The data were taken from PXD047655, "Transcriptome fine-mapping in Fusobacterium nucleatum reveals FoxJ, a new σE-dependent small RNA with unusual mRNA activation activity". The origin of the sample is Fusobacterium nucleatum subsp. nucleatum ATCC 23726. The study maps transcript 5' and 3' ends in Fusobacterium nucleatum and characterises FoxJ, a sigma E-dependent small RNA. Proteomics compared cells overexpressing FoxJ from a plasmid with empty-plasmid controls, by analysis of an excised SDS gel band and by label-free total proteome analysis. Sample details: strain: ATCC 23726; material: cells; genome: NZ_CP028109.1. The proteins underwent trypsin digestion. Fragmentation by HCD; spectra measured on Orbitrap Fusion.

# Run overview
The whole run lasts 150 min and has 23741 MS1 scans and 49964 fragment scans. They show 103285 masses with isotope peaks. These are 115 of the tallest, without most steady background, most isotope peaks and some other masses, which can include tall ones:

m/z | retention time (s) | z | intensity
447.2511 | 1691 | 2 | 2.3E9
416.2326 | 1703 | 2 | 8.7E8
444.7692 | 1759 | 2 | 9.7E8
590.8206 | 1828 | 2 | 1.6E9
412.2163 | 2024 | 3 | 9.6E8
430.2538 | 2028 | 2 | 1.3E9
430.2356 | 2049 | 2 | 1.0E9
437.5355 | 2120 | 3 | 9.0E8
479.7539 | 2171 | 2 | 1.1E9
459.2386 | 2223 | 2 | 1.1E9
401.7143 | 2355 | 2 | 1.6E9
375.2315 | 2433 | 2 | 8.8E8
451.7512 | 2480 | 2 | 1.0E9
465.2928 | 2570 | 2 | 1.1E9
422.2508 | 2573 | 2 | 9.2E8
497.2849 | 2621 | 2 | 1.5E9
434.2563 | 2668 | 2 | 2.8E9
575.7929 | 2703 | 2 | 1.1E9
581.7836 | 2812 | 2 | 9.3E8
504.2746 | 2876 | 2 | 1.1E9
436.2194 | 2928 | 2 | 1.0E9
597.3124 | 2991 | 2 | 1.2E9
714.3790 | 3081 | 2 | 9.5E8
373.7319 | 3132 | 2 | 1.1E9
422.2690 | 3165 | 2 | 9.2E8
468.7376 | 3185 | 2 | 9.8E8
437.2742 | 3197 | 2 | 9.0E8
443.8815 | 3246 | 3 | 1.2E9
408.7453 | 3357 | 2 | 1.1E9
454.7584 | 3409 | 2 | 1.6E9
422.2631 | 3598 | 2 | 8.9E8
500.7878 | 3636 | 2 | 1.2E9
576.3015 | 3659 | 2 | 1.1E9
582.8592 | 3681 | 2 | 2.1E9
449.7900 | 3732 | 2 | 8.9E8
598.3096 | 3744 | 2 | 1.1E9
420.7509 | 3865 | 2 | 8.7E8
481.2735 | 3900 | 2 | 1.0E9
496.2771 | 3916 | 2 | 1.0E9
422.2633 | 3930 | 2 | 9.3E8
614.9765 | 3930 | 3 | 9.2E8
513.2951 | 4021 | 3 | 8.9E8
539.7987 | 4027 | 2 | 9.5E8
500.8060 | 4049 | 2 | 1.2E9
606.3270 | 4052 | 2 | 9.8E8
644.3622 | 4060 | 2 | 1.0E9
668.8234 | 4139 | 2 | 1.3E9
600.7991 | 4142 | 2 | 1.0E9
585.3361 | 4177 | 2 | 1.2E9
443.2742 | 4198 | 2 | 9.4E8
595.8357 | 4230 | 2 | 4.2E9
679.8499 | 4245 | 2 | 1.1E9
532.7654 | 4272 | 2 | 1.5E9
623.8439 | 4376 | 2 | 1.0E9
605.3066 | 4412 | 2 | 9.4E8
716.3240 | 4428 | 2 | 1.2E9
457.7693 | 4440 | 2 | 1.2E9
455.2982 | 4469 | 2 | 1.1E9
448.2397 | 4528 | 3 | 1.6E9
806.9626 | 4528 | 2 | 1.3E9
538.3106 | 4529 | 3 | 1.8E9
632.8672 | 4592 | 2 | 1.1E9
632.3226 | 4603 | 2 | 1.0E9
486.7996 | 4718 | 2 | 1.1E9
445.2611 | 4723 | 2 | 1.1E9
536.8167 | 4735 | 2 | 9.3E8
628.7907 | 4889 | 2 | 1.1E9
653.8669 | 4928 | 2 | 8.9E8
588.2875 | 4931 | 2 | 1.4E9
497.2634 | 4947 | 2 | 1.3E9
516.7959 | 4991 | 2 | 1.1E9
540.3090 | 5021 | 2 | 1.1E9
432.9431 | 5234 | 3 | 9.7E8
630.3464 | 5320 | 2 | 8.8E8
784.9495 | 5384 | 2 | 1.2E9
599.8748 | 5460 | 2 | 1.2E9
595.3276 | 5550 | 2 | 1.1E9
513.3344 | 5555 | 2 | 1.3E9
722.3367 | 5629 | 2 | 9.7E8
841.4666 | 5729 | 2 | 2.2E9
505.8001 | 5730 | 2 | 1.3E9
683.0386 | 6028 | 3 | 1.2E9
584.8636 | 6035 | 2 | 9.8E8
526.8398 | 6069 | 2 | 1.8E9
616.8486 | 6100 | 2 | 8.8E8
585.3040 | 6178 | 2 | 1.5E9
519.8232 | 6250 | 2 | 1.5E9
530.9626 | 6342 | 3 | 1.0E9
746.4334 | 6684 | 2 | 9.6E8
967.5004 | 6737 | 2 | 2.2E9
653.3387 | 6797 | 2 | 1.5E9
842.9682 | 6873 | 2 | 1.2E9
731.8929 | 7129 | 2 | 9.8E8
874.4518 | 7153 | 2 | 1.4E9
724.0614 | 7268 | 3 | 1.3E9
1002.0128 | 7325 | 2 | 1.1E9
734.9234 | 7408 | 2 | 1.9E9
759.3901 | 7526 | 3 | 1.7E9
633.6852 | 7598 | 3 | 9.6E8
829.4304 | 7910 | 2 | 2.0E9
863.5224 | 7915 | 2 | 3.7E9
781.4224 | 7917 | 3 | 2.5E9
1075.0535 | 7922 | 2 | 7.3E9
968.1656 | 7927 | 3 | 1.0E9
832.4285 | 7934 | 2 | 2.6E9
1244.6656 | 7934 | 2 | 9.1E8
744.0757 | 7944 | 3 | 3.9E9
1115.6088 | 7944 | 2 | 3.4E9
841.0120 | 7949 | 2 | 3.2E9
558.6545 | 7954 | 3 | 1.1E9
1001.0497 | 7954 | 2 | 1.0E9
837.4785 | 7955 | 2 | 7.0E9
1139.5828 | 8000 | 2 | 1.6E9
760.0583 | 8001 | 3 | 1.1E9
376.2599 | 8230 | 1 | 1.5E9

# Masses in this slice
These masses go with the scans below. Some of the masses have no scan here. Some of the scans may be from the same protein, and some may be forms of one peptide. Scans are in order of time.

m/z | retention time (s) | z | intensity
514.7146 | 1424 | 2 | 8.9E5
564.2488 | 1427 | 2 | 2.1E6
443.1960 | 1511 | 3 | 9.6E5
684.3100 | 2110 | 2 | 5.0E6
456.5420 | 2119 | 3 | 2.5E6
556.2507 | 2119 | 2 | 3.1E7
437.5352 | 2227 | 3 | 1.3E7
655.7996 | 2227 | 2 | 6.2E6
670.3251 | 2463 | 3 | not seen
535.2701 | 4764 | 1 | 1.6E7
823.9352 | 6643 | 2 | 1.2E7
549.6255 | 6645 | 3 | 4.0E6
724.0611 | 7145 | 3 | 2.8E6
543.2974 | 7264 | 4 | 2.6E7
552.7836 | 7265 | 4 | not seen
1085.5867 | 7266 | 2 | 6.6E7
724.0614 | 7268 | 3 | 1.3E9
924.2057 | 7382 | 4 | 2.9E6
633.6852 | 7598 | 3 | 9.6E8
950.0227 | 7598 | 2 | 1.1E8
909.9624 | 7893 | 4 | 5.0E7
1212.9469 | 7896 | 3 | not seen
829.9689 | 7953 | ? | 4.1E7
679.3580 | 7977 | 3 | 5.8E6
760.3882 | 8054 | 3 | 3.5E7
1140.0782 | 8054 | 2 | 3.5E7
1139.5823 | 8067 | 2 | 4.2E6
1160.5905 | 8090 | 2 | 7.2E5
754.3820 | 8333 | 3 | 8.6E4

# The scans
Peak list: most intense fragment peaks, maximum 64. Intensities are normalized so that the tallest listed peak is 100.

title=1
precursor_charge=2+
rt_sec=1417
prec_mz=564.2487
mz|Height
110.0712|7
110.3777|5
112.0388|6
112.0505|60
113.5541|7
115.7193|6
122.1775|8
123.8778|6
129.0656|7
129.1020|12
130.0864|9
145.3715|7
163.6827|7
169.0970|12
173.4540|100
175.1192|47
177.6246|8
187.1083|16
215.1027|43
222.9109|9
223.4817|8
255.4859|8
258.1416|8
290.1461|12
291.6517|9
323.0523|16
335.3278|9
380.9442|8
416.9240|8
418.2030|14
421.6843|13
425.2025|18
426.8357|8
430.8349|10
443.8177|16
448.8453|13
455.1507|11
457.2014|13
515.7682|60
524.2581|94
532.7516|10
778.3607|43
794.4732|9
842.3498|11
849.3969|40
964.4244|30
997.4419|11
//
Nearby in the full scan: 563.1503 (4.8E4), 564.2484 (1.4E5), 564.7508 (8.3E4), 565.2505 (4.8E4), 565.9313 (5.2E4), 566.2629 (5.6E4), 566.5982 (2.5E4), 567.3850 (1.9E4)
Top hit: VDAGNM[+15.9949]PHDR (99%)
Protein: Electron transfer flavoprotein FAD-binding domain protein (etfA, D5RDU7)
Fragment matches: H immonium 110.0712, y1 175.1192, a2 187.1083, b2 215.1027, a3 258.1416, y2 290.1461, y7(2+) 421.6843, b5 457.2014, y4 524.2581, y7-CH4SO 778.3607, y7 842.3498, y8-CH4SO 849.3969, y9-CH4SO 964.4244

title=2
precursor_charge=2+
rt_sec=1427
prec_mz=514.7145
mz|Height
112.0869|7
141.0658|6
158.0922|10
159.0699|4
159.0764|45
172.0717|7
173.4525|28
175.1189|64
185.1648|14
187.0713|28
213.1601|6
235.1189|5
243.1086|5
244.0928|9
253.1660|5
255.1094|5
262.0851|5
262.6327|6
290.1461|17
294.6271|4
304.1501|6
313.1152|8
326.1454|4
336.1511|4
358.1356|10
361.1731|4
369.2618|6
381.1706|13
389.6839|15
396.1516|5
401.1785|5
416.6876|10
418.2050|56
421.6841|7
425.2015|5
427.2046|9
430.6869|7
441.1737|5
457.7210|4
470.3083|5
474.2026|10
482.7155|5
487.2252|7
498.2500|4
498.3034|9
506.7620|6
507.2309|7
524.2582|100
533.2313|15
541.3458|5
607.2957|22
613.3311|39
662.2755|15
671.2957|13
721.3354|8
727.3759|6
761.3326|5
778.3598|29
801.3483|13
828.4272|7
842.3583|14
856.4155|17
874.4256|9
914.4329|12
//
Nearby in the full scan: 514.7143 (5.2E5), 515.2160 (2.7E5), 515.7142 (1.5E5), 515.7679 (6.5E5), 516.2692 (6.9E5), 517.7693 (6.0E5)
Compared with scan 1, this peptide measures about 99.07 Da lighter. Shared peaks include that scan's y1, y2, y4, y7 and y7(2+). Shifted by that mass: scan 1's b5 to 358.1356 (b4 here).
Top hit: DAGNM[+15.9949]PHDR (99%)
Protein: Electron transfer flavoprotein FAD-binding domain protein (etfA, D5RDU7)
Fragment matches: R-NH3 immonium 112.0869, y1-NH3 158.0922, a2 159.0764, int(GN) 172.0717, y1 175.1189, b2 187.0713, int(PH) 235.1189, int(AGN) 243.1086, b3 244.0928, int(NM[+15.9949]) 262.0851, y4(2+) 262.6327, y2 290.1461, y5-CH4SO(2+) 304.1501, y5(2+) 336.1511, b4 358.1356, y7-CH4SO(2+) 389.6839, y7(2+) 421.6841, y3 427.2046, b5-CH4SO 441.1737, prec-CH4SO(2+) 482.7155, y4-NH3 507.2309, y4 524.2582, y5-CH4SO 607.2957, y5 671.2957, y6-CH4SO 721.3354, y7-CH4SO 778.3598, y7 842.3583

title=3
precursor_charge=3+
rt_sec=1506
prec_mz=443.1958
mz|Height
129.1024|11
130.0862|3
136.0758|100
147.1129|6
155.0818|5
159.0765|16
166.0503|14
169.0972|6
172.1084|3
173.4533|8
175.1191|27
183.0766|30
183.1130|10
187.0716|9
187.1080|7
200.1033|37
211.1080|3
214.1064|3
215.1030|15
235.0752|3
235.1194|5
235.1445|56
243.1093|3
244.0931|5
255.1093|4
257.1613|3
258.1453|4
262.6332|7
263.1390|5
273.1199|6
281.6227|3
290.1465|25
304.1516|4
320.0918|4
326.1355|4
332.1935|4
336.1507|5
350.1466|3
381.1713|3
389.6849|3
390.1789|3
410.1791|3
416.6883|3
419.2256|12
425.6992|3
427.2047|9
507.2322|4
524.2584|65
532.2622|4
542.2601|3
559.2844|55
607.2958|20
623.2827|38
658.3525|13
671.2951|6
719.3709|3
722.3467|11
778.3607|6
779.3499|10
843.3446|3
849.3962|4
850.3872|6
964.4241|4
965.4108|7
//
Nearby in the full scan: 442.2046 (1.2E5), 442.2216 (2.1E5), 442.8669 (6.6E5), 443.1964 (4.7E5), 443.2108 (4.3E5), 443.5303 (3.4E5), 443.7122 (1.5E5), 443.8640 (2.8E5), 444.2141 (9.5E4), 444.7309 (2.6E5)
Against scan 1, the neutral mass is about 200.08 Da heavier. The peaks in common include that scan's y1, y2 and y4.
Top hit: AQVDAGN[+0.9840]M[+15.9949]PHDR (98%)
Protein: Electron transfer flavoprotein FAD-binding domain protein (etfA, D5RDU7)
Fragment matches: a2 172.1084, y1 175.1191, b2-NH3 183.0766, b2 200.1033, y3(2+) 214.1064, int(DAG) 244.0931, y4(2+) 262.6332, y2-NH3 273.1199, y2 290.1465, y5-CH4SO(2+) 304.1516, int(GN[+0.9840]M[+15.9949]) 320.0918, y5(2+) 336.1507, int(PHD) 350.1466, y3-NH3 410.1791, y3 427.2047, y4-NH3 507.2322, y4 524.2584, b6 542.2601, y5-CH4SO 607.2958, y5 671.2951, y7-CH4SO 779.3499, y7 843.3446, y8-CH4SO 850.3872, y9-CH4SO 965.4108

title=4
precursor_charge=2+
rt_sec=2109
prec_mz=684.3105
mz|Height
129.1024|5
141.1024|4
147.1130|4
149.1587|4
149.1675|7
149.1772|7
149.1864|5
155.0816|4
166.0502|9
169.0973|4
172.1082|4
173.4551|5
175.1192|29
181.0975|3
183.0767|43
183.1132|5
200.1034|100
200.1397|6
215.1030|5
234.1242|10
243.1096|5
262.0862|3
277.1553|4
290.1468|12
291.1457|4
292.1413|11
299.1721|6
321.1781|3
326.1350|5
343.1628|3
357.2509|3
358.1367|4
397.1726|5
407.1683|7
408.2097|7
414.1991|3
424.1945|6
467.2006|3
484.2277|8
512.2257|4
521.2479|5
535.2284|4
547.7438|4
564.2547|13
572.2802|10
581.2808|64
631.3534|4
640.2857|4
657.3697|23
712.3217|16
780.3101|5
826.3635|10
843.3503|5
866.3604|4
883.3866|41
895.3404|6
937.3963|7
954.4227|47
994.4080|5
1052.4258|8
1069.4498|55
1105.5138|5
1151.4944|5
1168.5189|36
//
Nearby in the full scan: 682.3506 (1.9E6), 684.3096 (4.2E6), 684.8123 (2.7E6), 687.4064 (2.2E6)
Against scan 3, this peptide measures about 40.04 Da heavier. Recurring here: that scan's b2, y1 and y2. Shifted by that mass: that scan's y7 to 883.3866.
Top hit: AQVDAGNMPH[+57.0215]DR (75%)
Protein: Electron transfer flavoprotein FAD-binding domain protein (etfA, D5RDU7), if the peptide is right
Fragment matches: a2 172.1082, y1 175.1192, b2-NH3 183.0767, b2 200.1034, int(VD) 215.1030, int(AGN) 243.1096, y2 290.1468, int(PH[+57.0215]) 292.1413, b3 299.1721, int(QVD) 343.1628, int(DAGN) 358.1367, b4-NH3 397.1726, int(PH[+57.0215]D) 407.1683, b4 414.1991, y3-NH3 467.2006, y3 484.2277, y9(2+) 535.2284, y4-NH3 564.2547, y4 581.2808, y11-NH3(2+) 640.2857, y5 712.3217, y6 826.3635, y7-NH3 866.3604, y7 883.3866, y8-NH3 937.3963, y8 954.4227, y9-NH3 1052.4258, y9 1069.4498, y10-NH3 1151.4944, y10 1168.5189

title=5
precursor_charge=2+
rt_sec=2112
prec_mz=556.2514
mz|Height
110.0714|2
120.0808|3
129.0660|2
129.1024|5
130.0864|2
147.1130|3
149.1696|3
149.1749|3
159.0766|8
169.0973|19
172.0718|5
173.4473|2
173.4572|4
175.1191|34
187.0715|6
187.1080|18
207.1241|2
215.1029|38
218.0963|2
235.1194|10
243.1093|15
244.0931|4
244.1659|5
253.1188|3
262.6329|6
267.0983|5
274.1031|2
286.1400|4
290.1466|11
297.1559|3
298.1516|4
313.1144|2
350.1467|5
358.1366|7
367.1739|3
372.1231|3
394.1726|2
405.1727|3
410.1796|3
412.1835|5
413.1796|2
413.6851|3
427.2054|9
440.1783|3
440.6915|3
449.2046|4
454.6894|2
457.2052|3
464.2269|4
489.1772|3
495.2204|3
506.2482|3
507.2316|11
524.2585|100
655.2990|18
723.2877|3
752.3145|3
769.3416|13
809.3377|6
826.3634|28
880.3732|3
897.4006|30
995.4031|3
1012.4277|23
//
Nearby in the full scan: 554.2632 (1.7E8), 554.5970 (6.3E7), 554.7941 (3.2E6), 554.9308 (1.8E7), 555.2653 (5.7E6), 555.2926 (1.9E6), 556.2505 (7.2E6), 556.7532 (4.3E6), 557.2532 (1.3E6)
Relative to scan 1, the neutral mass is about 15.99 Da lighter. The peaks in common include scan 1's b2, b5, y1, y2 and y4. Shifted by that mass, divided by the ion's charge: scan 1's y7 to 826.3634, y7(2+) to 413.6851.
Top hit: VDAGNMPHDR (99%)
Protein: Electron transfer flavoprotein FAD-binding domain protein (etfA, D5RDU7)
Fragment matches: H immonium 110.0714, int(AG) 129.0660, int(DA-CO) 159.0766, int(GN) 172.0718, y1 175.1191, int(DA) 187.0715, a2 187.1080, int(PH-CO) 207.1241, b2 215.1029, int(PH) 235.1194, int(AGN) 243.1093, int(DAG) 244.0931, b3 286.1400, y2 290.1466, int(PHD) 350.1467, int(DAGN) 358.1366, y7-NH3(2+) 405.1727, y3-NH3 410.1796, y7(2+) 413.6851, y3 427.2054, b5-NH3 440.1783, y8-NH3(2+) 440.6915, y8(2+) 449.2046, b5 457.2052, y4-H2O 506.2482, y4-NH3 507.2316, y4 524.2585, y5 655.2990, y6-NH3 752.3145, y6 769.3416, y7-NH3 809.3377, y7 826.3634, y8-NH3 880.3732, y8 897.4006, y9-NH3 995.4031, y9 1012.4277

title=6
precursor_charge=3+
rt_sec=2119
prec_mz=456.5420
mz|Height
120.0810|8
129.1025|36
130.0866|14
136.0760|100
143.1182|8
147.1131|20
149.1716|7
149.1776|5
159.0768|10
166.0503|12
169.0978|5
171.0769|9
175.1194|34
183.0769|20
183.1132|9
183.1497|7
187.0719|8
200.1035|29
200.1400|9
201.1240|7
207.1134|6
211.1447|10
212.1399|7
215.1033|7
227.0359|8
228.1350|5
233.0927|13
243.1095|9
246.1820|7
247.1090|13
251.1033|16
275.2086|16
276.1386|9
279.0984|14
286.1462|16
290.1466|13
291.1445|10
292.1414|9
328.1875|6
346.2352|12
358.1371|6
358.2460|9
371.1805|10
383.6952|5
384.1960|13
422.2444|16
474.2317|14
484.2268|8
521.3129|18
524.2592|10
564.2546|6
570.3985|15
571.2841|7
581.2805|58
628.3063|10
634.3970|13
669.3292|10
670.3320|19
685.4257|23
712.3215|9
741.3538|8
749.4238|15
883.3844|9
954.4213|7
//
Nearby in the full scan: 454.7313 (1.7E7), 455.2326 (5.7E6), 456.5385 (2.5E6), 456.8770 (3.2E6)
Relative to scan 3, the neutral mass is about 40.04 Da heavier. The peaks in common include that scan's b2, y1 and y2. Shifted by that mass: that scan's y7 to 883.3844.
Top hit: AQVDAGNMPH[+57.0215]DR (90%)
Protein: Electron transfer flavoprotein FAD-binding domain protein (etfA, D5RDU7)
Fragment matches: y1 175.1194, b2-NH3 183.0769, b2 200.1035, int(AGN) 243.1095, y2 290.1466, y4(2+) 291.1445, int(DAGN) 358.1371, y3 484.2268, y4-NH3 564.2546, y4 581.2805, y5 712.3215, y7 883.3844, y8 954.4213

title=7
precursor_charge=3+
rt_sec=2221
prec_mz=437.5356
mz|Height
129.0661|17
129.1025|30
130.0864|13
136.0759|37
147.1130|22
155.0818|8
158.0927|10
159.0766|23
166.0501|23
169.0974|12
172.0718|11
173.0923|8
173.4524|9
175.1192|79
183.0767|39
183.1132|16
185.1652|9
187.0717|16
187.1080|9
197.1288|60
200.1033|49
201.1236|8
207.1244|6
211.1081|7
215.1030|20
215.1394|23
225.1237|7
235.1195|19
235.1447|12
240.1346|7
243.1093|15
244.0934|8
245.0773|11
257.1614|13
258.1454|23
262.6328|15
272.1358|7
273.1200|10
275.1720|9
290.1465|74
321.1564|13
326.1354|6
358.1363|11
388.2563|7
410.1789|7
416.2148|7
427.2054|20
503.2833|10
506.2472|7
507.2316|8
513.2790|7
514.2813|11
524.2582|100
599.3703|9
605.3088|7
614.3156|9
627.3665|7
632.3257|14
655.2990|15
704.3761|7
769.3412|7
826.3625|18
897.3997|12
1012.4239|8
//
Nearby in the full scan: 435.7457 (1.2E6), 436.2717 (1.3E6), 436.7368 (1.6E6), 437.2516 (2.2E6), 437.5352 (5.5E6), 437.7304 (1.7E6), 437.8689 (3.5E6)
Against scan 6, the neutral mass is about 57.02 Da lighter. Shared peaks include that scan's b2, y1 and y2. Moved by the same mass, divided by the ion's charge: that scan's y3 to 427.2054, y4 to 524.2582, y4(2+) to 262.6328, y5 to 655.2990, y7 to 826.3625.
Top hit: AQVDAGNMPHDR (99%)
Protein: Electron transfer flavoprotein FAD-binding domain protein (etfA, D5RDU7)
Fragment matches: int(AG) 129.0661, y1-NH3 158.0927, int(DA-CO) 159.0766, int(GN) 172.0718, y1 175.1192, b2-NH3 183.0767, int(DA) 187.0717, int(VD-CO) 187.1080, b2 200.1033, int(PH-CO) 207.1244, int(VD) 215.1030, int(PH) 235.1195, int(AGN) 243.1093, int(DAG) 244.0934, y4(2+) 262.6328, y2-H2O 272.1358, y2-NH3 273.1200, y2 290.1465, int(DAGN) 358.1363, y3-NH3 410.1789, y3 427.2054, y4-H2O 506.2472, y4-NH3 507.2316, y4 524.2582, y5 655.2990, y6 769.3412, y7 826.3625, y8 897.3997, y9 1012.4239

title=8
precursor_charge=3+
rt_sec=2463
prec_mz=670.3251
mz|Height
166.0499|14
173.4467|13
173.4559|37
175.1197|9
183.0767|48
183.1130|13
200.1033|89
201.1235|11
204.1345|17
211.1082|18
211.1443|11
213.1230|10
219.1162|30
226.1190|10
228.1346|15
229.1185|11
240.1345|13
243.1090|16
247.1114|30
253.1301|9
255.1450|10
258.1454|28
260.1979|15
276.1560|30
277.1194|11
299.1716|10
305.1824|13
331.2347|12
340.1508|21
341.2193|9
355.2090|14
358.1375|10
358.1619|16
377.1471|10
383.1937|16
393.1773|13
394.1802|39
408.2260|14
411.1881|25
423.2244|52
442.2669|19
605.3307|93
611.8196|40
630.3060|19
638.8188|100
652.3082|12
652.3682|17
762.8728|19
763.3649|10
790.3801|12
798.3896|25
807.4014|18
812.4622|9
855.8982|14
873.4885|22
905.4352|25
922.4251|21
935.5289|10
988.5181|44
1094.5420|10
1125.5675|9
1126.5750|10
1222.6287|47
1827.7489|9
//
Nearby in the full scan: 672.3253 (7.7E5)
Against scan 6, the neutral mass is about 641.35 Da heavier. Shared peaks include that scan's b2. Shifted by that mass, divided by the ion's charge: that scan's y3 to 1125.5675 (y10 here), y4 to 1222.6287 (y11 here), y4(2+) to 611.8196 (y11(2+) here).
Top hit: AQVDAGNMPHDRQVGQTGK (99%)
Protein: Electron transfer flavoprotein FAD-binding domain protein (etfA, D5RDU7)
Fragment matches: b2-NH3 183.0767, b2 200.1033, y2 204.1345, int(AGN) 243.1090, b3 299.1716, y3 305.1824, int(DAGN) 358.1375, y11(2+) 611.8196, y14(2+) 762.8728, y15(2+) 798.3896, y16(2+) 855.8982, y8 873.4885, y17(2+) 905.4352, y9 988.5181, y10 1125.5675, y10+i 1126.5750, y11 1222.6287

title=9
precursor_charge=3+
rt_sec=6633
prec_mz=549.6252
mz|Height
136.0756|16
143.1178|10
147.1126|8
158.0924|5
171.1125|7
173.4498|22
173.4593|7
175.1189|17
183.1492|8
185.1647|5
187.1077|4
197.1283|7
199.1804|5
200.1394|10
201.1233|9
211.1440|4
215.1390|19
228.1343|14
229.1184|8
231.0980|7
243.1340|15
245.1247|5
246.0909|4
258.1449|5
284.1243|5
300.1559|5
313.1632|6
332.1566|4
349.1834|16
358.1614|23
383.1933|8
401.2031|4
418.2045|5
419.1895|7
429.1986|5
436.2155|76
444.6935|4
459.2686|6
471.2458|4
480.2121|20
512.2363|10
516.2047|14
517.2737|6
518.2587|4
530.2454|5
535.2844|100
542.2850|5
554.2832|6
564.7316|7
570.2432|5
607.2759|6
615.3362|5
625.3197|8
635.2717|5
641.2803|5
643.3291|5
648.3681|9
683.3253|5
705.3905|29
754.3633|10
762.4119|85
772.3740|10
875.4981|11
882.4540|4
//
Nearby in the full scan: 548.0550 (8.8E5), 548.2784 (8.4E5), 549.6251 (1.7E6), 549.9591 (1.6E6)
Top hit: LEDLATEIGGIVSSSR (99%)
Protein: Electron transfer flavoprotein FAD-binding domain protein (etfA, D5RDU7)
Fragment matches: int(IG-CO) 143.1178, y1-NH3 158.0924, int(IG) 171.1125, y1 175.1189, int(VS) 187.1077, int(DL-CO) 201.1233, a2 215.1390, int(IGG) 228.1343, int(DL) 229.1184, int(TE) 231.0980, b2 243.1340, y2-NH3 245.1247, int(DLA) 300.1559, y3-NH3 332.1566, y3 349.1834, b3 358.1614, int(DLAT) 401.2031, y4-H2O 418.2045, y4-NH3 419.1895, int(EDLA) 429.1986, y4 436.2155, b4 471.2458, y5-H2O 517.2737, y5-NH3 518.2587, y5 535.2844, b5 542.2850, a6 615.3362, b6-H2O 625.3197, b6 643.3291, y6 648.3681, y7 705.3905, b7-H2O 754.3633, y8 762.4119, b7 772.3740, y9 875.4981

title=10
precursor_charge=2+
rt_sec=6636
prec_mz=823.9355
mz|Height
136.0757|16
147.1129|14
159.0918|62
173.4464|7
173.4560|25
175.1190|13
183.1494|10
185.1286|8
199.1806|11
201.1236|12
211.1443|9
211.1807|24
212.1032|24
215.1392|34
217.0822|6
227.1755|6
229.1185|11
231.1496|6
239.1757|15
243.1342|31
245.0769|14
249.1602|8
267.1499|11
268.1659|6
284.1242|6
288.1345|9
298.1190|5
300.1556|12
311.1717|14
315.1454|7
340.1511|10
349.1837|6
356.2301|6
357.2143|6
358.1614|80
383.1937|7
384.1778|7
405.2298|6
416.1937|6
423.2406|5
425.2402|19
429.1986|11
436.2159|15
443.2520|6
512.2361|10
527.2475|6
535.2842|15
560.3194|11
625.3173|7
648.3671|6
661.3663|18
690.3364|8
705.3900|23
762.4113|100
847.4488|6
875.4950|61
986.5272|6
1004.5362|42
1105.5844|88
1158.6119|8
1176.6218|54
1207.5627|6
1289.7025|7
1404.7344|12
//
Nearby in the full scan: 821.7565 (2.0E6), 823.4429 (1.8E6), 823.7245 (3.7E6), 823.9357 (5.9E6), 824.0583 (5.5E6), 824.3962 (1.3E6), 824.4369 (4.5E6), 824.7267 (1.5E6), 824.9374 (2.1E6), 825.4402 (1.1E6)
The same neutral mass as scan 9, at another charge and at about the same time. The peaks in common include scan 9's y1, y3, y4, y5, y6, y7, y8 and y9.
Top hit: LEDLATEIGGIVSSSR (99%)
Protein: Electron transfer flavoprotein FAD-binding domain protein (etfA, D5RDU7)
Fragment matches: y1 175.1190, int(LA) 185.1286, int(DL-CO) 201.1236, a2 215.1392, int(ED-CO) 217.0822, int(DL) 229.1185, b2 243.1342, int(ED) 245.0769, int(DLA) 300.1556, b3-H2O 340.1511, y3 349.1837, int(GIVS) 357.2143, b3 358.1614, int(EDLA) 429.1986, y4 436.2159, y5 535.2842, b6-H2O 625.3173, y6 648.3671, y7 705.3900, y8 762.4113, y9 875.4950, y10-H2O 986.5272, y10 1004.5362, y11 1105.5844, y12-H2O 1158.6119, y12 1176.6218, y13 1289.7025, y14 1404.7344

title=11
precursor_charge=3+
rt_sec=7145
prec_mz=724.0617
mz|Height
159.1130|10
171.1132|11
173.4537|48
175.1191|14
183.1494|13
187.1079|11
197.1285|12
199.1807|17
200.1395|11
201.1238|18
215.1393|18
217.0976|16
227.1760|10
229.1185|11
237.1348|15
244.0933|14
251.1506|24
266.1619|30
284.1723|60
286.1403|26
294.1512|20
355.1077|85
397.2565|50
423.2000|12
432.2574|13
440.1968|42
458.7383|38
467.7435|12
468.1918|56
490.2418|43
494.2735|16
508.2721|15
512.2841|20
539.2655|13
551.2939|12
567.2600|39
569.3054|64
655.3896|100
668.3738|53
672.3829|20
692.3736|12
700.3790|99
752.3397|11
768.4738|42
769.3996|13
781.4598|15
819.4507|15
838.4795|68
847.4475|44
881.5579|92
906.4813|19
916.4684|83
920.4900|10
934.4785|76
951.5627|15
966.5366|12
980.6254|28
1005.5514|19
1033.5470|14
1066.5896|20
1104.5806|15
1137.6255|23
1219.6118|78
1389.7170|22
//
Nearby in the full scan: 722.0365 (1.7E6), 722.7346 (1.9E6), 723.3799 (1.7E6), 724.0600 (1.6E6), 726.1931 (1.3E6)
Top hit: DRFAPIFSVADLGIVGDLHK (99%)
Protein: Electron transfer flavoprotein FAD-binding domain protein (etfA, D5RDU7)
Fragment matches: int(SV-CO) 159.1130, int(VA) 171.1132, int(SV) 187.1079, int(DL-CO) 201.1238, int(DL) 229.1185, int(LH) 251.1506, y2-H2O 266.1619, y2 284.1723, int(VAD) 286.1403, b5(2+) 294.1512, y3 397.2565, int(GDLH) 423.2000, b8-H2O(2+) 458.7383, b8(2+) 467.7435, b4 490.2418, y4-H2O 494.2735, b9-H2O(2+) 508.2721, y4 512.2841, y5-H2O 551.2939, y5 569.3054, y6 668.3738, a6 672.3829, b6 700.3790, y7 781.4598, a7 819.4507, y8 838.4795, b7 847.4475, a8 906.4813, b8-H2O 916.4684, b8 934.4785, y9 951.5627, a9 1005.5514, b9 1033.5470, y10 1066.5896, b10 1104.5806, y11 1137.6255, b11 1219.6118, b13 1389.7170

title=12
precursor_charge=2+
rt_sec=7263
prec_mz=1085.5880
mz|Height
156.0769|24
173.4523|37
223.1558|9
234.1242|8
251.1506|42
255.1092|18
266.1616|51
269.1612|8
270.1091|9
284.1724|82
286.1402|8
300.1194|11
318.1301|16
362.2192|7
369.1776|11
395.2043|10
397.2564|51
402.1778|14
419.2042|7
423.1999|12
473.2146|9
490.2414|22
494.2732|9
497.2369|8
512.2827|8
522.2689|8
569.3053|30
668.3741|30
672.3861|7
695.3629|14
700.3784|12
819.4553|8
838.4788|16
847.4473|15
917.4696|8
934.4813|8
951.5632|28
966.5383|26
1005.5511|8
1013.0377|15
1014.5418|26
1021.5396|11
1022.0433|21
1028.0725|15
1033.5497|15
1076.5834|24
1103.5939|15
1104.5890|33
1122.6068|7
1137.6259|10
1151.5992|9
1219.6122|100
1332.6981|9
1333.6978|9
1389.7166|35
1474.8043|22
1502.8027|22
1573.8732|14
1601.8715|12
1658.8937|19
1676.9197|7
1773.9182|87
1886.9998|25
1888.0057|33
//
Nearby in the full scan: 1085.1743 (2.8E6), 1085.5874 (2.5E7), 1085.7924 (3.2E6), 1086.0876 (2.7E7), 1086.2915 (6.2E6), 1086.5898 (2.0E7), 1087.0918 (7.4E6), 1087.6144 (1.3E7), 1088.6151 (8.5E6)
Same neutral mass as scan 11, in a different charge state, but 2 min later. The peaks in common include that scan's y2, y3, y4, y5, y6, y8, y9 and y11.
Top hit: DRFAPIFSVADLGIVGDLHK (99%)
Protein: Electron transfer flavoprotein FAD-binding domain protein (etfA, D5RDU7)
Fragment matches: int(LH-CO) 223.1558, int(LH) 251.1506, b2-NH3 255.1092, y2-H2O 266.1616, y2 284.1724, int(VAD) 286.1402, y3 397.2564, b3-NH3 402.1778, b3 419.2042, int(GDLH) 423.1999, b4-NH3 473.2146, b4 490.2414, y4-H2O 494.2732, y4 512.2827, y5 569.3053, y6 668.3741, a6 672.3861, b13(2+) 695.3629, b6 700.3784, a7 819.4553, y8 838.4788, b7 847.4473, b8 934.4813, y9 951.5632, a9 1005.5511, y19(2+) 1028.0725, b9 1033.5497, prec-H2O(2+) 1076.5834, b10 1104.5890, y11 1137.6259, b11 1219.6122, b12 1332.6981, b12+i 1333.6978, b13 1389.7166, a14 1474.8043, b14 1502.8027, a15 1573.8732, b15 1601.8715, b16 1658.8937, b17 1773.9182, b18 1886.9998, b18+i 1888.0057

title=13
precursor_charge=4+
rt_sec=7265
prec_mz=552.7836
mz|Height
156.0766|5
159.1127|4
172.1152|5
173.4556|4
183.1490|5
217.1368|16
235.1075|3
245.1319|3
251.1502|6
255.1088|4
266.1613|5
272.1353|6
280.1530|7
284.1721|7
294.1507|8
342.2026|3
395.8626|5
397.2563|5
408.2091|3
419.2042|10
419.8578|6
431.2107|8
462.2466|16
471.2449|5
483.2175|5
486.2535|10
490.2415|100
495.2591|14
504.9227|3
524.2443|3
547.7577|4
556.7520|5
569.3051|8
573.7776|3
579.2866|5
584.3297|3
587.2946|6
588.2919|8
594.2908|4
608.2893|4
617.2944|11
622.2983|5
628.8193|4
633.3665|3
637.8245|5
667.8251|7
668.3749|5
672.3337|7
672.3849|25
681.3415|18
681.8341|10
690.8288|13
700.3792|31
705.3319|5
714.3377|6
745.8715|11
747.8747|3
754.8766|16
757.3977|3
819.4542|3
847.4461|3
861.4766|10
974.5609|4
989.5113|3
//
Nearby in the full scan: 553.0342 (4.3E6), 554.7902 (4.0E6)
Relative to scan 11, this peptide measures about 37.94 Da heavier. The peaks in common include scan 11's b4, b5(2+), b6, b7, y2, y3, y5 and y6.
Top hit: DRFAPIFSVADLGIVGDLHK and a calcium ion in place of two protons (+37.947 Da), position not fixed by the fragments (90%)
Protein: Electron transfer flavoprotein FAD-binding domain protein (etfA, D5RDU7)
Fragment matches: int(FS) 235.1075, int(LH) 251.1502, b2-NH3 255.1088, y2-H2O 266.1613, b2 272.1353, y2 284.1721, b5(2+) 294.1507, y3 397.2563, b3 419.2042, a4 462.2466, b4 490.2415, y4-NH3 495.2591, y5 569.3051, y11-H2O(2+) 579.2866, b5 587.2946, y11(2+) 588.2919, y12-H2O(2+) 628.8193, y12(2+) 637.8245, y6 668.3749, y13-H2O(2+) 672.3337, a6 672.3849, y13(2+) 681.3415, b6 700.3792, b13-H2O(2+) 705.3319, b13(2+) 714.3377, y14-H2O(2+) 745.8715, y14(2+) 754.8766, a7 819.4542, b7 847.4461

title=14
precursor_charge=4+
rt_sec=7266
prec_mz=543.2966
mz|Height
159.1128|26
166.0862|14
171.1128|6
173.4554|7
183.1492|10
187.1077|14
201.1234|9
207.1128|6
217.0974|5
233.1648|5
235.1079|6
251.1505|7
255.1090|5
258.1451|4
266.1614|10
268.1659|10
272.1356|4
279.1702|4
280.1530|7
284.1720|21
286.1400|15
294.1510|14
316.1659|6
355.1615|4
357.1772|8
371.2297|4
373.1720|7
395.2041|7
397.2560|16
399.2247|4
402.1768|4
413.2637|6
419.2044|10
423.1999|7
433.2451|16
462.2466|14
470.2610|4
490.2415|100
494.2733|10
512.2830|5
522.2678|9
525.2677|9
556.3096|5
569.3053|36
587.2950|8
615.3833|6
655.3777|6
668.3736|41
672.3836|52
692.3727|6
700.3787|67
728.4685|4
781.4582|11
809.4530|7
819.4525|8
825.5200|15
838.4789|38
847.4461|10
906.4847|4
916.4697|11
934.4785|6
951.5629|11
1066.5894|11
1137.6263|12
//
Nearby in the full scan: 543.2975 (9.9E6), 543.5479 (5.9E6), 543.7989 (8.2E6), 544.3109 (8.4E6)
Same neutral mass as scan 12, in a different charge state and at about the same time. Shared peaks include that scan's y2, y3, y4, y5, y6, y8, y9 and y11.
Top hit: DRFAPIFSVADLGIVGDLHK (99%)
Protein: Electron transfer flavoprotein FAD-binding domain protein (etfA, D5RDU7)
Fragment matches: int(SV-CO) 159.1128, int(VA) 171.1128, int(SV) 187.1077, int(FS-CO) 207.1128, int(FS-H2O) 217.0974, int(FS) 235.1079, int(LH) 251.1505, b2-NH3 255.1090, int(SVA) 258.1451, y2-H2O 266.1614, b2 272.1356, y2 284.1720, int(VAD) 286.1400, b5(2+) 294.1510, int(FAP) 316.1659, int(ADLG) 357.1772, int(SVAD) 373.1720, y3 397.2560, int(VADL) 399.2247, b3-NH3 402.1768, b3 419.2044, int(GDLH) 423.1999, a4 462.2466, b4 490.2415, y4-H2O 494.2733, y4 512.2830, y5 569.3053, b5 587.2950, y6 668.3736, a6 672.3836, b6 700.3787, y7 781.4582, a7 819.4525, y8 838.4789, b7 847.4461, a8 906.4847, b8-H2O 916.4697, b8 934.4785, y9 951.5629, y10 1066.5894, y11 1137.6263

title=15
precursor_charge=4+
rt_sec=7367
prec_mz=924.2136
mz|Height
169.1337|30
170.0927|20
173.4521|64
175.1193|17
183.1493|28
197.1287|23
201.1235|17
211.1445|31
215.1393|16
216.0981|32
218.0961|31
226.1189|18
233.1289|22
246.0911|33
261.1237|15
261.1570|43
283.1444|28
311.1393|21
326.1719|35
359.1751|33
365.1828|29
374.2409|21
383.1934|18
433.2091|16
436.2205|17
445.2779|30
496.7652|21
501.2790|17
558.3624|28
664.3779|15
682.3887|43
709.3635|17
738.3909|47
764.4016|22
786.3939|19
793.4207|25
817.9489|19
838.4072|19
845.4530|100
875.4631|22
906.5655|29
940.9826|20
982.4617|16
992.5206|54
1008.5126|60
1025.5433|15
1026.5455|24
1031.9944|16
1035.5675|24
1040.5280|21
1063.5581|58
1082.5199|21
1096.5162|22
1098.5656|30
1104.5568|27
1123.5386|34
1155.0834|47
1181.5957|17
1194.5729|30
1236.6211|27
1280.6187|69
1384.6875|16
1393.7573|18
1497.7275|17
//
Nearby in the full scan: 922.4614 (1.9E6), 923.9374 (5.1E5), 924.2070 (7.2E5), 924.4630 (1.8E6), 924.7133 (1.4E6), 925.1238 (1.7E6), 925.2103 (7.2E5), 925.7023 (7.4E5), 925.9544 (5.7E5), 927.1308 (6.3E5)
Top hit: no peptide assigned

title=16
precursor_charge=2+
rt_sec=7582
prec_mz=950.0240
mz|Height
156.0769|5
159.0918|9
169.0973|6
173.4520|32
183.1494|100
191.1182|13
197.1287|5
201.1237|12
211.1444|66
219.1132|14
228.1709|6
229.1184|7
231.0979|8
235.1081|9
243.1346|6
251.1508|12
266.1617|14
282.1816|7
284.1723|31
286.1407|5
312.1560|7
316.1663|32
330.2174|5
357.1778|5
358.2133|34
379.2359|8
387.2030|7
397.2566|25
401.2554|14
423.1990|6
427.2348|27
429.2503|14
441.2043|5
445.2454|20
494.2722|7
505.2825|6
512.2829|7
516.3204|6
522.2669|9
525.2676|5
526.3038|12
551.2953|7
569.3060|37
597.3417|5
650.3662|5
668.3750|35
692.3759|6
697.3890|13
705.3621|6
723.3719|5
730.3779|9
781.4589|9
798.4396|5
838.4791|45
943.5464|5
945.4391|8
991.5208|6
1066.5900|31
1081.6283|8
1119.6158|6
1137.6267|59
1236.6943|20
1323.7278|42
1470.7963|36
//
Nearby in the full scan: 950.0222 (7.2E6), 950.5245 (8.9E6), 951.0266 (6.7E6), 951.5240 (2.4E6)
Against scan 14, this peptide measures about 271.12 Da lighter. Shared peaks include scan 14's y3, y4, y5, y6, y7, y8, y10 and y11. Moved by the same mass: scan 14's b4 to 219.1132 (b2 here), b5 to 316.1663 (b3 here), b6 to 429.2503 (b4 here).
Top hit: FAPIFSVADLGIVGDLHK (99%)
Protein: Electron transfer flavoprotein FAD-binding domain protein (etfA, D5RDU7)
Fragment matches: int(AP) 169.0973, int(PI-CO) 183.1494, a2 191.1182, int(DL-CO) 201.1237, int(PI) 211.1444, b2 219.1132, int(DL) 229.1184, int(FS) 235.1081, int(LH) 251.1508, y2-H2O 266.1617, int(API) 282.1816, y2 284.1723, int(VAD) 286.1407, b3 316.1663, int(ADLG) 357.1778, int(PIF) 358.2133, y3 397.2566, a4 401.2554, int(GDLH) 423.1990, b4 429.2503, int(PIFS) 445.2454, y4-H2O 494.2722, y4 512.2829, y5-H2O 551.2953, y5 569.3060, y6-H2O 650.3662, y6 668.3750, y7 781.4589, y8 838.4791, y10 1066.5900, y11-H2O 1119.6158, y11 1137.6267, y12 1236.6943, y13 1323.7278, y14 1470.7963

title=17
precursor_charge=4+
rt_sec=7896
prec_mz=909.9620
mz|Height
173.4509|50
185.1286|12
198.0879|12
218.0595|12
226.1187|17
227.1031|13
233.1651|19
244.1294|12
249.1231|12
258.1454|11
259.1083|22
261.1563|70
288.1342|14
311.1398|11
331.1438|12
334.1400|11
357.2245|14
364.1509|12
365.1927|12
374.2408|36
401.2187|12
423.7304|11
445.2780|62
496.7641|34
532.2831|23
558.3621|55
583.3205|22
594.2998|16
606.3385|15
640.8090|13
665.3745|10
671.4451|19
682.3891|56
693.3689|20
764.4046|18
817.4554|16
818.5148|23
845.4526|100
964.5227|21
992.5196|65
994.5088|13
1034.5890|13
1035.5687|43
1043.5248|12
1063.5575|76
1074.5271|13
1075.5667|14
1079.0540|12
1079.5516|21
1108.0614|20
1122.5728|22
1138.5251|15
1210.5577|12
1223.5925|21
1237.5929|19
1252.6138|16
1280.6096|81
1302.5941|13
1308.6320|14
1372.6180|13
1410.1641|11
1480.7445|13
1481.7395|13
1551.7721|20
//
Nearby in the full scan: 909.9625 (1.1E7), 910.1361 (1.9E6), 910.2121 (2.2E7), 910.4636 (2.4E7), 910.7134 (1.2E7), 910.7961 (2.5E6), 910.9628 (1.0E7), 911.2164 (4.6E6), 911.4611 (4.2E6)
Top hit: TVRPEVYFAC[+57.0215]GISGAIQHVAGMEESEFIIAINK (99%)
Protein: Electron transfer flavoprotein FAD-binding domain protein (etfA, D5RDU7)
Fragment matches: int(AI) 185.1286, int(C[+57.0215]G) 218.0595, int(PE) 227.1031, y2-NH3 244.1294, int(GIS) 258.1454, y2 261.1563, int(YF) 311.1398, int(C[+57.0215]GI) 331.1438, b3 357.2245, int(SEF) 364.1509, int(QHV) 365.1927, y3 374.2408, y4 445.2780, b8(2+) 496.7641, b9(2+) 532.2831, y5 558.3621, b5 583.3205, b11(2+) 640.8090, y6 671.4451, b6 682.3891, a7 817.4554, y7 818.5148, b7 845.4526, a8 964.5227, b8 992.5196, y9 1034.5890, a9 1035.5687, b19(2+) 1043.5248, b9 1063.5575, b20(2+) 1079.0540, b20(2+)+i 1079.5516, y21(2+) 1122.5728, b10 1223.5925, b23(2+) 1237.5929, a11 1252.6138, b11 1280.6096, b26(2+) 1410.1641, y14 1551.7721

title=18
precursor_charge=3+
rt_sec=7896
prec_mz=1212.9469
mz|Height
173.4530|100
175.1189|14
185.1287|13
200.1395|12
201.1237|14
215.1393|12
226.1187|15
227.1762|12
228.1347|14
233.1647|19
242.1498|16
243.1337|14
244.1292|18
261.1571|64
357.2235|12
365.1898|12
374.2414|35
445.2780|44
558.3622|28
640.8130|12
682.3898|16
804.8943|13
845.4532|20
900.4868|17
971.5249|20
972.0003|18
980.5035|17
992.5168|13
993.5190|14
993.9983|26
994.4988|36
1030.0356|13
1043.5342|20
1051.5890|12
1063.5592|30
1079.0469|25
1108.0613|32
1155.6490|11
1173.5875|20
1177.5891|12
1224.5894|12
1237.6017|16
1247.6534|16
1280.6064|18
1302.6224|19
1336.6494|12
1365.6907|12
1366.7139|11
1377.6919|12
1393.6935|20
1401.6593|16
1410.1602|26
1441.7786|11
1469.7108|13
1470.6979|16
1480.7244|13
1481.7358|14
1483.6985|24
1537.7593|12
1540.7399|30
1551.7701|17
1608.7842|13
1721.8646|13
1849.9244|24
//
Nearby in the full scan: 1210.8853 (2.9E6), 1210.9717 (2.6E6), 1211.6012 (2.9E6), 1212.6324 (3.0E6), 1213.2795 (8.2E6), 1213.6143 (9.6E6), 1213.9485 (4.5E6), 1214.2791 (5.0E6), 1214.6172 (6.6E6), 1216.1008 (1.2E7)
Same neutral mass as scan 17, in a different charge state and at about the same time. The peaks in common include that scan's b20(2+), b23(2+), b26(2+), y2, y3, y4, y5 and y14.
Top hit: TVRPEVYFAC[+57.0215]GISGAIQHVAGMEESEFIIAINK (99%)
Protein: Electron transfer flavoprotein FAD-binding domain protein (etfA, D5RDU7)
Fragment matches: int(AI) 185.1287, int(IN-CO) 200.1395, b2 201.1237, int(II) 227.1762, int(IN) 228.1347, int(IQ) 242.1498, y2-NH3 244.1292, y2 261.1571, b3 357.2235, y3 374.2414, y4 445.2780, y5 558.3622, b11(2+) 640.8130, b6 682.3898, b15(2+) 804.8943, b7 845.4532, b8 992.5168, b8+i 993.5190, b18(2+) 993.9983, b18(2+)+i 994.4988, b19(2+) 1043.5342, b9 1063.5592, b20(2+) 1079.0469, b23(2+) 1237.6017, b11 1280.6064, b25-H2O(2+) 1336.6494, a12 1365.6907, b12 1393.6935, b26-NH3(2+) 1401.6593, b26(2+) 1410.1602, y27-NH3(2+) 1469.7108, b13 1480.7244, b13+i 1481.7358, b27(2+) 1483.6985, b14 1537.7593, y14 1551.7701, b15 1608.7842, b16 1721.8646, b17 1849.9244

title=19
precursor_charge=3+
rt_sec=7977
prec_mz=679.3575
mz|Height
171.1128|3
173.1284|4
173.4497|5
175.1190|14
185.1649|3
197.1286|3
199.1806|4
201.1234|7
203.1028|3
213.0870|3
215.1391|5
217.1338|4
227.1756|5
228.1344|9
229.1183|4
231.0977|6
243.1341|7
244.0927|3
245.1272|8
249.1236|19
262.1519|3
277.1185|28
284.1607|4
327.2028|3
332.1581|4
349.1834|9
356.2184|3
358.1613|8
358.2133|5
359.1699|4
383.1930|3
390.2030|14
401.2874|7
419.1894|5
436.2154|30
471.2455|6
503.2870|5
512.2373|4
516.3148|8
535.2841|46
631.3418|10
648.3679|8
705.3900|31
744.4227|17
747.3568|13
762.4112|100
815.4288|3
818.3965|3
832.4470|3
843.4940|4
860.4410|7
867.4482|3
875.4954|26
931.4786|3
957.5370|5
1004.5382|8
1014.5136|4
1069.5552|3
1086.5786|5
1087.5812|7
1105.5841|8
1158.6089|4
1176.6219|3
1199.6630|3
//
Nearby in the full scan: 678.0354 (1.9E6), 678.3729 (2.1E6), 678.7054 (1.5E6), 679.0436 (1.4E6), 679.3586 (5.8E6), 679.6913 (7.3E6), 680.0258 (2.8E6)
Relative to scan 10, the neutral mass is about 389.19 Da heavier. The peaks in common include scan 10's y5, y6, y7, y8, y9, y10, y11 and y12. Moved by the same mass: scan 10's b3 to 747.3568 (b6 here).
Top hit: FELLEDLATEIGGIVSSSR (99%)
Protein: Electron transfer flavoprotein FAD-binding domain protein (etfA, D5RDU7)
Fragment matches: int(IG) 171.1128, y1 175.1190, int(LL-CO) 199.1806, int(DL-CO) 201.1234, int(TE-CO) 203.1028, int(TE-H2O) 213.0870, int(EL-CO) 215.1391, int(LL) 227.1756, int(IGG) 228.1344, int(DL) 229.1183, int(TE) 231.0977, int(EL) 243.1341, y2-NH3 245.1272, a2 249.1236, y2 262.1519, b2 277.1185, int(GGIV) 327.2028, y3-NH3 332.1581, y3 349.1834, int(ELL) 356.2184, int(LED) 358.1613, b3 390.2030, y4-NH3 419.1894, y4 436.2154, int(LLED) 471.2455, b4 503.2870, y5 535.2841, y6-NH3 631.3418, y6 648.3679, y7 705.3900, b6 747.3568, y8 762.4112, y16-NH3(2+) 815.4288, a7 832.4470, b7 860.4410, y9 875.4954, b8 931.4786, y10 1004.5382, b9-H2O 1014.5136, y11-H2O 1087.5812, y11 1105.5841, y12-H2O 1158.6089, y12 1176.6219

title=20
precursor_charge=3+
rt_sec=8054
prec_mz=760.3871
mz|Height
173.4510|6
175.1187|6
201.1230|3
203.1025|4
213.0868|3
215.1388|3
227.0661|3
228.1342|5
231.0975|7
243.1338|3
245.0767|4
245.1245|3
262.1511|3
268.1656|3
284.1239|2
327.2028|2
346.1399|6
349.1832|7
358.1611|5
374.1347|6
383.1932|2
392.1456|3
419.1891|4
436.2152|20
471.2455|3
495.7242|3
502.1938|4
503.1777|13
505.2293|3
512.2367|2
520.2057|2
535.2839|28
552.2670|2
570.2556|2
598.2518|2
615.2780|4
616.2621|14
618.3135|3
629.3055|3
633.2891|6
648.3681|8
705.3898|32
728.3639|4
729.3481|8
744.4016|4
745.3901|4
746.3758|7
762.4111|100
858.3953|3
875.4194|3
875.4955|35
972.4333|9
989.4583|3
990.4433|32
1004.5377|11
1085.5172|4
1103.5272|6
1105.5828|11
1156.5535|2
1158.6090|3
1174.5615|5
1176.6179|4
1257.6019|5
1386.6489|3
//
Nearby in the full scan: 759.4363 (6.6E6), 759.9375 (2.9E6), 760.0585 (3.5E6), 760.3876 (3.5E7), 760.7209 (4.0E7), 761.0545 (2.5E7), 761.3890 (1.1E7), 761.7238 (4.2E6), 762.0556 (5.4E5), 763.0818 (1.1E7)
Against scan 19, the neutral mass is about 243.09 Da heavier. Shared peaks include that scan's y5, y6, y7, y8, y9, y10, y11 and y12. Moved by the same mass: scan 19's b2 to 520.2057 (b4 here), b3 to 633.2891 (b5 here), b4 to 746.3758 (b6 here), b6 to 990.4433 (b8 here), b7 to 1103.5272 (b9 here).
Top hit: QN[+0.9840]FELLEDLATEIGGIVSSSR (99%)
Protein: Electron transfer flavoprotein FAD-binding domain protein (etfA, D5RDU7)
Fragment matches: y1 175.1187, int(TE-CO) 203.1025, int(TE-H2O) 213.0868, int(EL-CO) 215.1388, b2-NH3 227.0661, int(IGG) 228.1342, int(TE) 231.0975, int(EL) 243.1338, int(ED) 245.0767, y2-NH3 245.1245, y2 262.1511, int(GGIV) 327.2028, y3 349.1832, int(LED) 358.1611, b3-NH3 374.1347, int(N[+0.9840]FE) 392.1456, y4-NH3 419.1891, y4 436.2152, int(LLED) 471.2455, b4-H2O 502.1938, b4-NH3 503.1777, int(N[+0.9840]FEL) 505.2293, b4 520.2057, y5 535.2839, b5-H2O 615.2780, b5-NH3 616.2621, b5 633.2891, y6 648.3681, y7 705.3898, b6-H2O 728.3639, b6-NH3 729.3481, y8-H2O 744.4016, y8-NH3 745.3901, b6 746.3758, y8 762.4111, b7-NH3 858.3953, b7 875.4194, y9 875.4955, b8-H2O 972.4333, b8 990.4433, y10 1004.5377, b9-H2O 1085.5172, b9 1103.5272, y11 1105.5828, b10-H2O 1156.5535, y12-H2O 1158.6090, b10 1174.5615, y12 1176.6179, b11-H2O 1257.6019, b12-H2O 1386.6489

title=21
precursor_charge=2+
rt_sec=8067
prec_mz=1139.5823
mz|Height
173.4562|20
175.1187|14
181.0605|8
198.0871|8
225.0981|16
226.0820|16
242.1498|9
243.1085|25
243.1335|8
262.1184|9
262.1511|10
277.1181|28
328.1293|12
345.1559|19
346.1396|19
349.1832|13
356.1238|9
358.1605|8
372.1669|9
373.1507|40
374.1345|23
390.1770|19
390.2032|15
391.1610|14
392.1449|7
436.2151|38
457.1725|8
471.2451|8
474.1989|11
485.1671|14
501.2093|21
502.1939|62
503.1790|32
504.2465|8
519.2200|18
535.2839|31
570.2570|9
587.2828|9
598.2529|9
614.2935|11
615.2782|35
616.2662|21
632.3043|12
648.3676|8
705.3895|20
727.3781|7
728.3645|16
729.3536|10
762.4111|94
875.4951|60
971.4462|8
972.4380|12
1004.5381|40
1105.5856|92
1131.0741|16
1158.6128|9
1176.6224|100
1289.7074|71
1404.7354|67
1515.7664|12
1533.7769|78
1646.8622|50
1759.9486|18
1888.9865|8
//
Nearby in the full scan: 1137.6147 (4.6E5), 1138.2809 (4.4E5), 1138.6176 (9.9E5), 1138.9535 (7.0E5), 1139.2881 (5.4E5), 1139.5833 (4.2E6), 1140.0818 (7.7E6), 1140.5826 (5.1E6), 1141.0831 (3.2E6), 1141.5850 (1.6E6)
Relative to scan 20, the neutral mass is about 0.99 Da lighter. The peaks in common include that scan's y5, y6, y7, y8, y9, y10, y11 and y12. Shifted by that mass: scan 20's b4 to 519.2200, b5 to 632.3043.
Top hit: QNFELLEDLATEIGGIVSSSR (99%)
Protein: Electron transfer flavoprotein FAD-binding domain protein (etfA, D5RDU7)
Fragment matches: y1 175.1187, b2-H2O 225.0981, b2-NH3 226.0820, b2 243.1085, int(EL) 243.1335, int(NF) 262.1184, y2 262.1511, int(FE) 277.1181, y3 349.1832, int(LED) 358.1605, b3-H2O 372.1669, b3-NH3 373.1507, b3 390.1770, int(FEL) 390.2032, int(NFE) 391.1610, y4 436.2151, int(LLED) 471.2451, b4-H2O 501.2093, b4-NH3 502.1939, int(NFEL) 504.2465, b4 519.2200, y5 535.2839, b5-H2O 614.2935, b5-NH3 615.2782, b5 632.3043, y6 648.3676, y7 705.3895, b6-H2O 727.3781, b6-NH3 728.3645, y8 762.4111, y9 875.4951, b8-H2O 971.4462, b8-NH3 972.4380, y10 1004.5381, y11 1105.5856, prec-NH3(2+) 1131.0741, y12-H2O 1158.6128, y12 1176.6224, y13 1289.7074, y14 1404.7354, y15-H2O 1515.7664, y15 1533.7769, y16 1646.8622, y17 1759.9486, y18 1888.9865

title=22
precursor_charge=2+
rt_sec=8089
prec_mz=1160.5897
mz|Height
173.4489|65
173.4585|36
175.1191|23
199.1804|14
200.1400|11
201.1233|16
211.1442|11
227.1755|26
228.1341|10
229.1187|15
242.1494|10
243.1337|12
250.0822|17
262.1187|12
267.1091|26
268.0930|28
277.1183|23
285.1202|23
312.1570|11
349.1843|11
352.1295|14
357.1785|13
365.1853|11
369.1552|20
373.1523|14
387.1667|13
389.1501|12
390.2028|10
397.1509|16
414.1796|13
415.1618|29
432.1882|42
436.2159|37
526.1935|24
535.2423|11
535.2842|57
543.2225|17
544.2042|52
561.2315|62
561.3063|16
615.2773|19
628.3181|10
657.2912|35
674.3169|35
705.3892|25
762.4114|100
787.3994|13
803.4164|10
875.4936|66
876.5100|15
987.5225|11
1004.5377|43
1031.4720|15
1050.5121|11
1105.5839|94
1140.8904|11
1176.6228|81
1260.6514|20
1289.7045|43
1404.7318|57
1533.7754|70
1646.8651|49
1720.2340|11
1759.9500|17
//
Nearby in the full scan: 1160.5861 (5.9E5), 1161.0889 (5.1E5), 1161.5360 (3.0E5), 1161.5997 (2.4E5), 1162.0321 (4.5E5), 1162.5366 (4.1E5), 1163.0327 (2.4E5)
Top hit: none found

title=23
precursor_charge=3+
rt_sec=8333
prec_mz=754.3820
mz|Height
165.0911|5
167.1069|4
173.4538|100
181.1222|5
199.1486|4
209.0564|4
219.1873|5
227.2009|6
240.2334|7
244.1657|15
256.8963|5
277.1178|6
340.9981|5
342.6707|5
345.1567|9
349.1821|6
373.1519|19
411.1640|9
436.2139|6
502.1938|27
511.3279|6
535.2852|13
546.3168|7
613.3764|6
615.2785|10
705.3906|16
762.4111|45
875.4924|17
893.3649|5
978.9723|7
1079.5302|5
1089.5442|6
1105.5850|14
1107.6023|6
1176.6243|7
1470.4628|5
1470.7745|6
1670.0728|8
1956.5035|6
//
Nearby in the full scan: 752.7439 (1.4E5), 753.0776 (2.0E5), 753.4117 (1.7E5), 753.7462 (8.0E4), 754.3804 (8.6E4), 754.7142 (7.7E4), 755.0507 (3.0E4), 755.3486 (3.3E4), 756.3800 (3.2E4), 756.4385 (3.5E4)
Against scan 21, the neutral mass is about 17.03 Da lighter. Recurring here: that scan's y3, y4, y5, y7, y8, y9, y11 and y12. Moved by the same mass: that scan's b3 to 373.1519, b4 to 502.1938, b5 to 615.2785.
Top hit: [-17.0265]-QNFELLEDLATEIGGIVSSSR (99%)
Protein: Electron transfer flavoprotein FAD-binding domain protein (etfA, D5RDU7)
Fragment matches: b2-NH3 209.0564, int(FE) 277.1178, a3 345.1567, y3 349.1821, b3 373.1519, y4 436.2139, b4 502.1938, y5 535.2852, b5 615.2785, y7 705.3906, y8 762.4111, y9 875.4924, y11 1105.5850, y12 1176.6243

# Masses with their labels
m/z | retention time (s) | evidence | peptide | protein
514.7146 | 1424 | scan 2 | DAGNM[+15.9949]PHDR | etfA
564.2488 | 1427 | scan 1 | VDAGNM[+15.9949]PHDR | etfA
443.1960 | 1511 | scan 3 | AQVDAGN[+0.9840]M[+15.9949]PHDR | etfA
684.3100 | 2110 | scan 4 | AQVDAGNMPH[+57.0215]DR (uncertain) | etfA, if the peptide is right
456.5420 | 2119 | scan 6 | AQVDAGNMPH[+57.0215]DR | etfA
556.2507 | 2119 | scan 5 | VDAGNMPHDR | etfA
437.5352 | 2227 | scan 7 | AQVDAGNMPHDR | etfA
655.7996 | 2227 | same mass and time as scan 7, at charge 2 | AQVDAGNMPHDR | etfA
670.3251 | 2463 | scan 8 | AQVDAGNMPHDRQVGQTGK | etfA
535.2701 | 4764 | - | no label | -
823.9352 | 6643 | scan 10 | LEDLATEIGGIVSSSR | etfA
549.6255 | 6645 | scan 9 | LEDLATEIGGIVSSSR | etfA
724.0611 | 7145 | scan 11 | DRFAPIFSVADLGIVGDLHK | etfA
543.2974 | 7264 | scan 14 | DRFAPIFSVADLGIVGDLHK | etfA
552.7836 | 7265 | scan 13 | DRFAPIFSVADLGIVGDLHK plus a calcium ion in place of two protons (+37.947 Da), site not determined | etfA
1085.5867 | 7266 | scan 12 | DRFAPIFSVADLGIVGDLHK | etfA
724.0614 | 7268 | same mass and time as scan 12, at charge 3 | DRFAPIFSVADLGIVGDLHK | etfA
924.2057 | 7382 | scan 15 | no label | -
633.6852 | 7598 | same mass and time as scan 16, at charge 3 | FAPIFSVADLGIVGDLHK | etfA
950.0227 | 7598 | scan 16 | FAPIFSVADLGIVGDLHK | etfA
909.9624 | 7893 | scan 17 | TVRPEVYFAC[+57.0215]GISGAIQHVAGMEESEFIIAINK | etfA
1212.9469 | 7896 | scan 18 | TVRPEVYFAC[+57.0215]GISGAIQHVAGMEESEFIIAINK | etfA
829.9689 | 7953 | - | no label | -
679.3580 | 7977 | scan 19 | FELLEDLATEIGGIVSSSR | etfA
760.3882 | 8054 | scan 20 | QN[+0.9840]FELLEDLATEIGGIVSSSR | etfA
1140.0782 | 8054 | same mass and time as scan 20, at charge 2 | QN[+0.9840]FELLEDLATEIGGIVSSSR | etfA
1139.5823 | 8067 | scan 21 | QNFELLEDLATEIGGIVSSSR | etfA
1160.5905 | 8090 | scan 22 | no label | -
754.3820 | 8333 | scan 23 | [-17.0265]-QNFELLEDLATEIGGIVSSSR | etfA

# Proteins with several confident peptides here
- Scans 1, 2, 3, 5, 6, 7, 8, 9, 10, 11, 12, 13, 14, 16, 17, 18, 19, 20, 21 and 23: 10 peptides of Electron transfer flavoprotein FAD-binding domain protein (etfA, D5RDU7). These scans cover residues 283-375 of its 391 residues. Scan 4 may belong here too.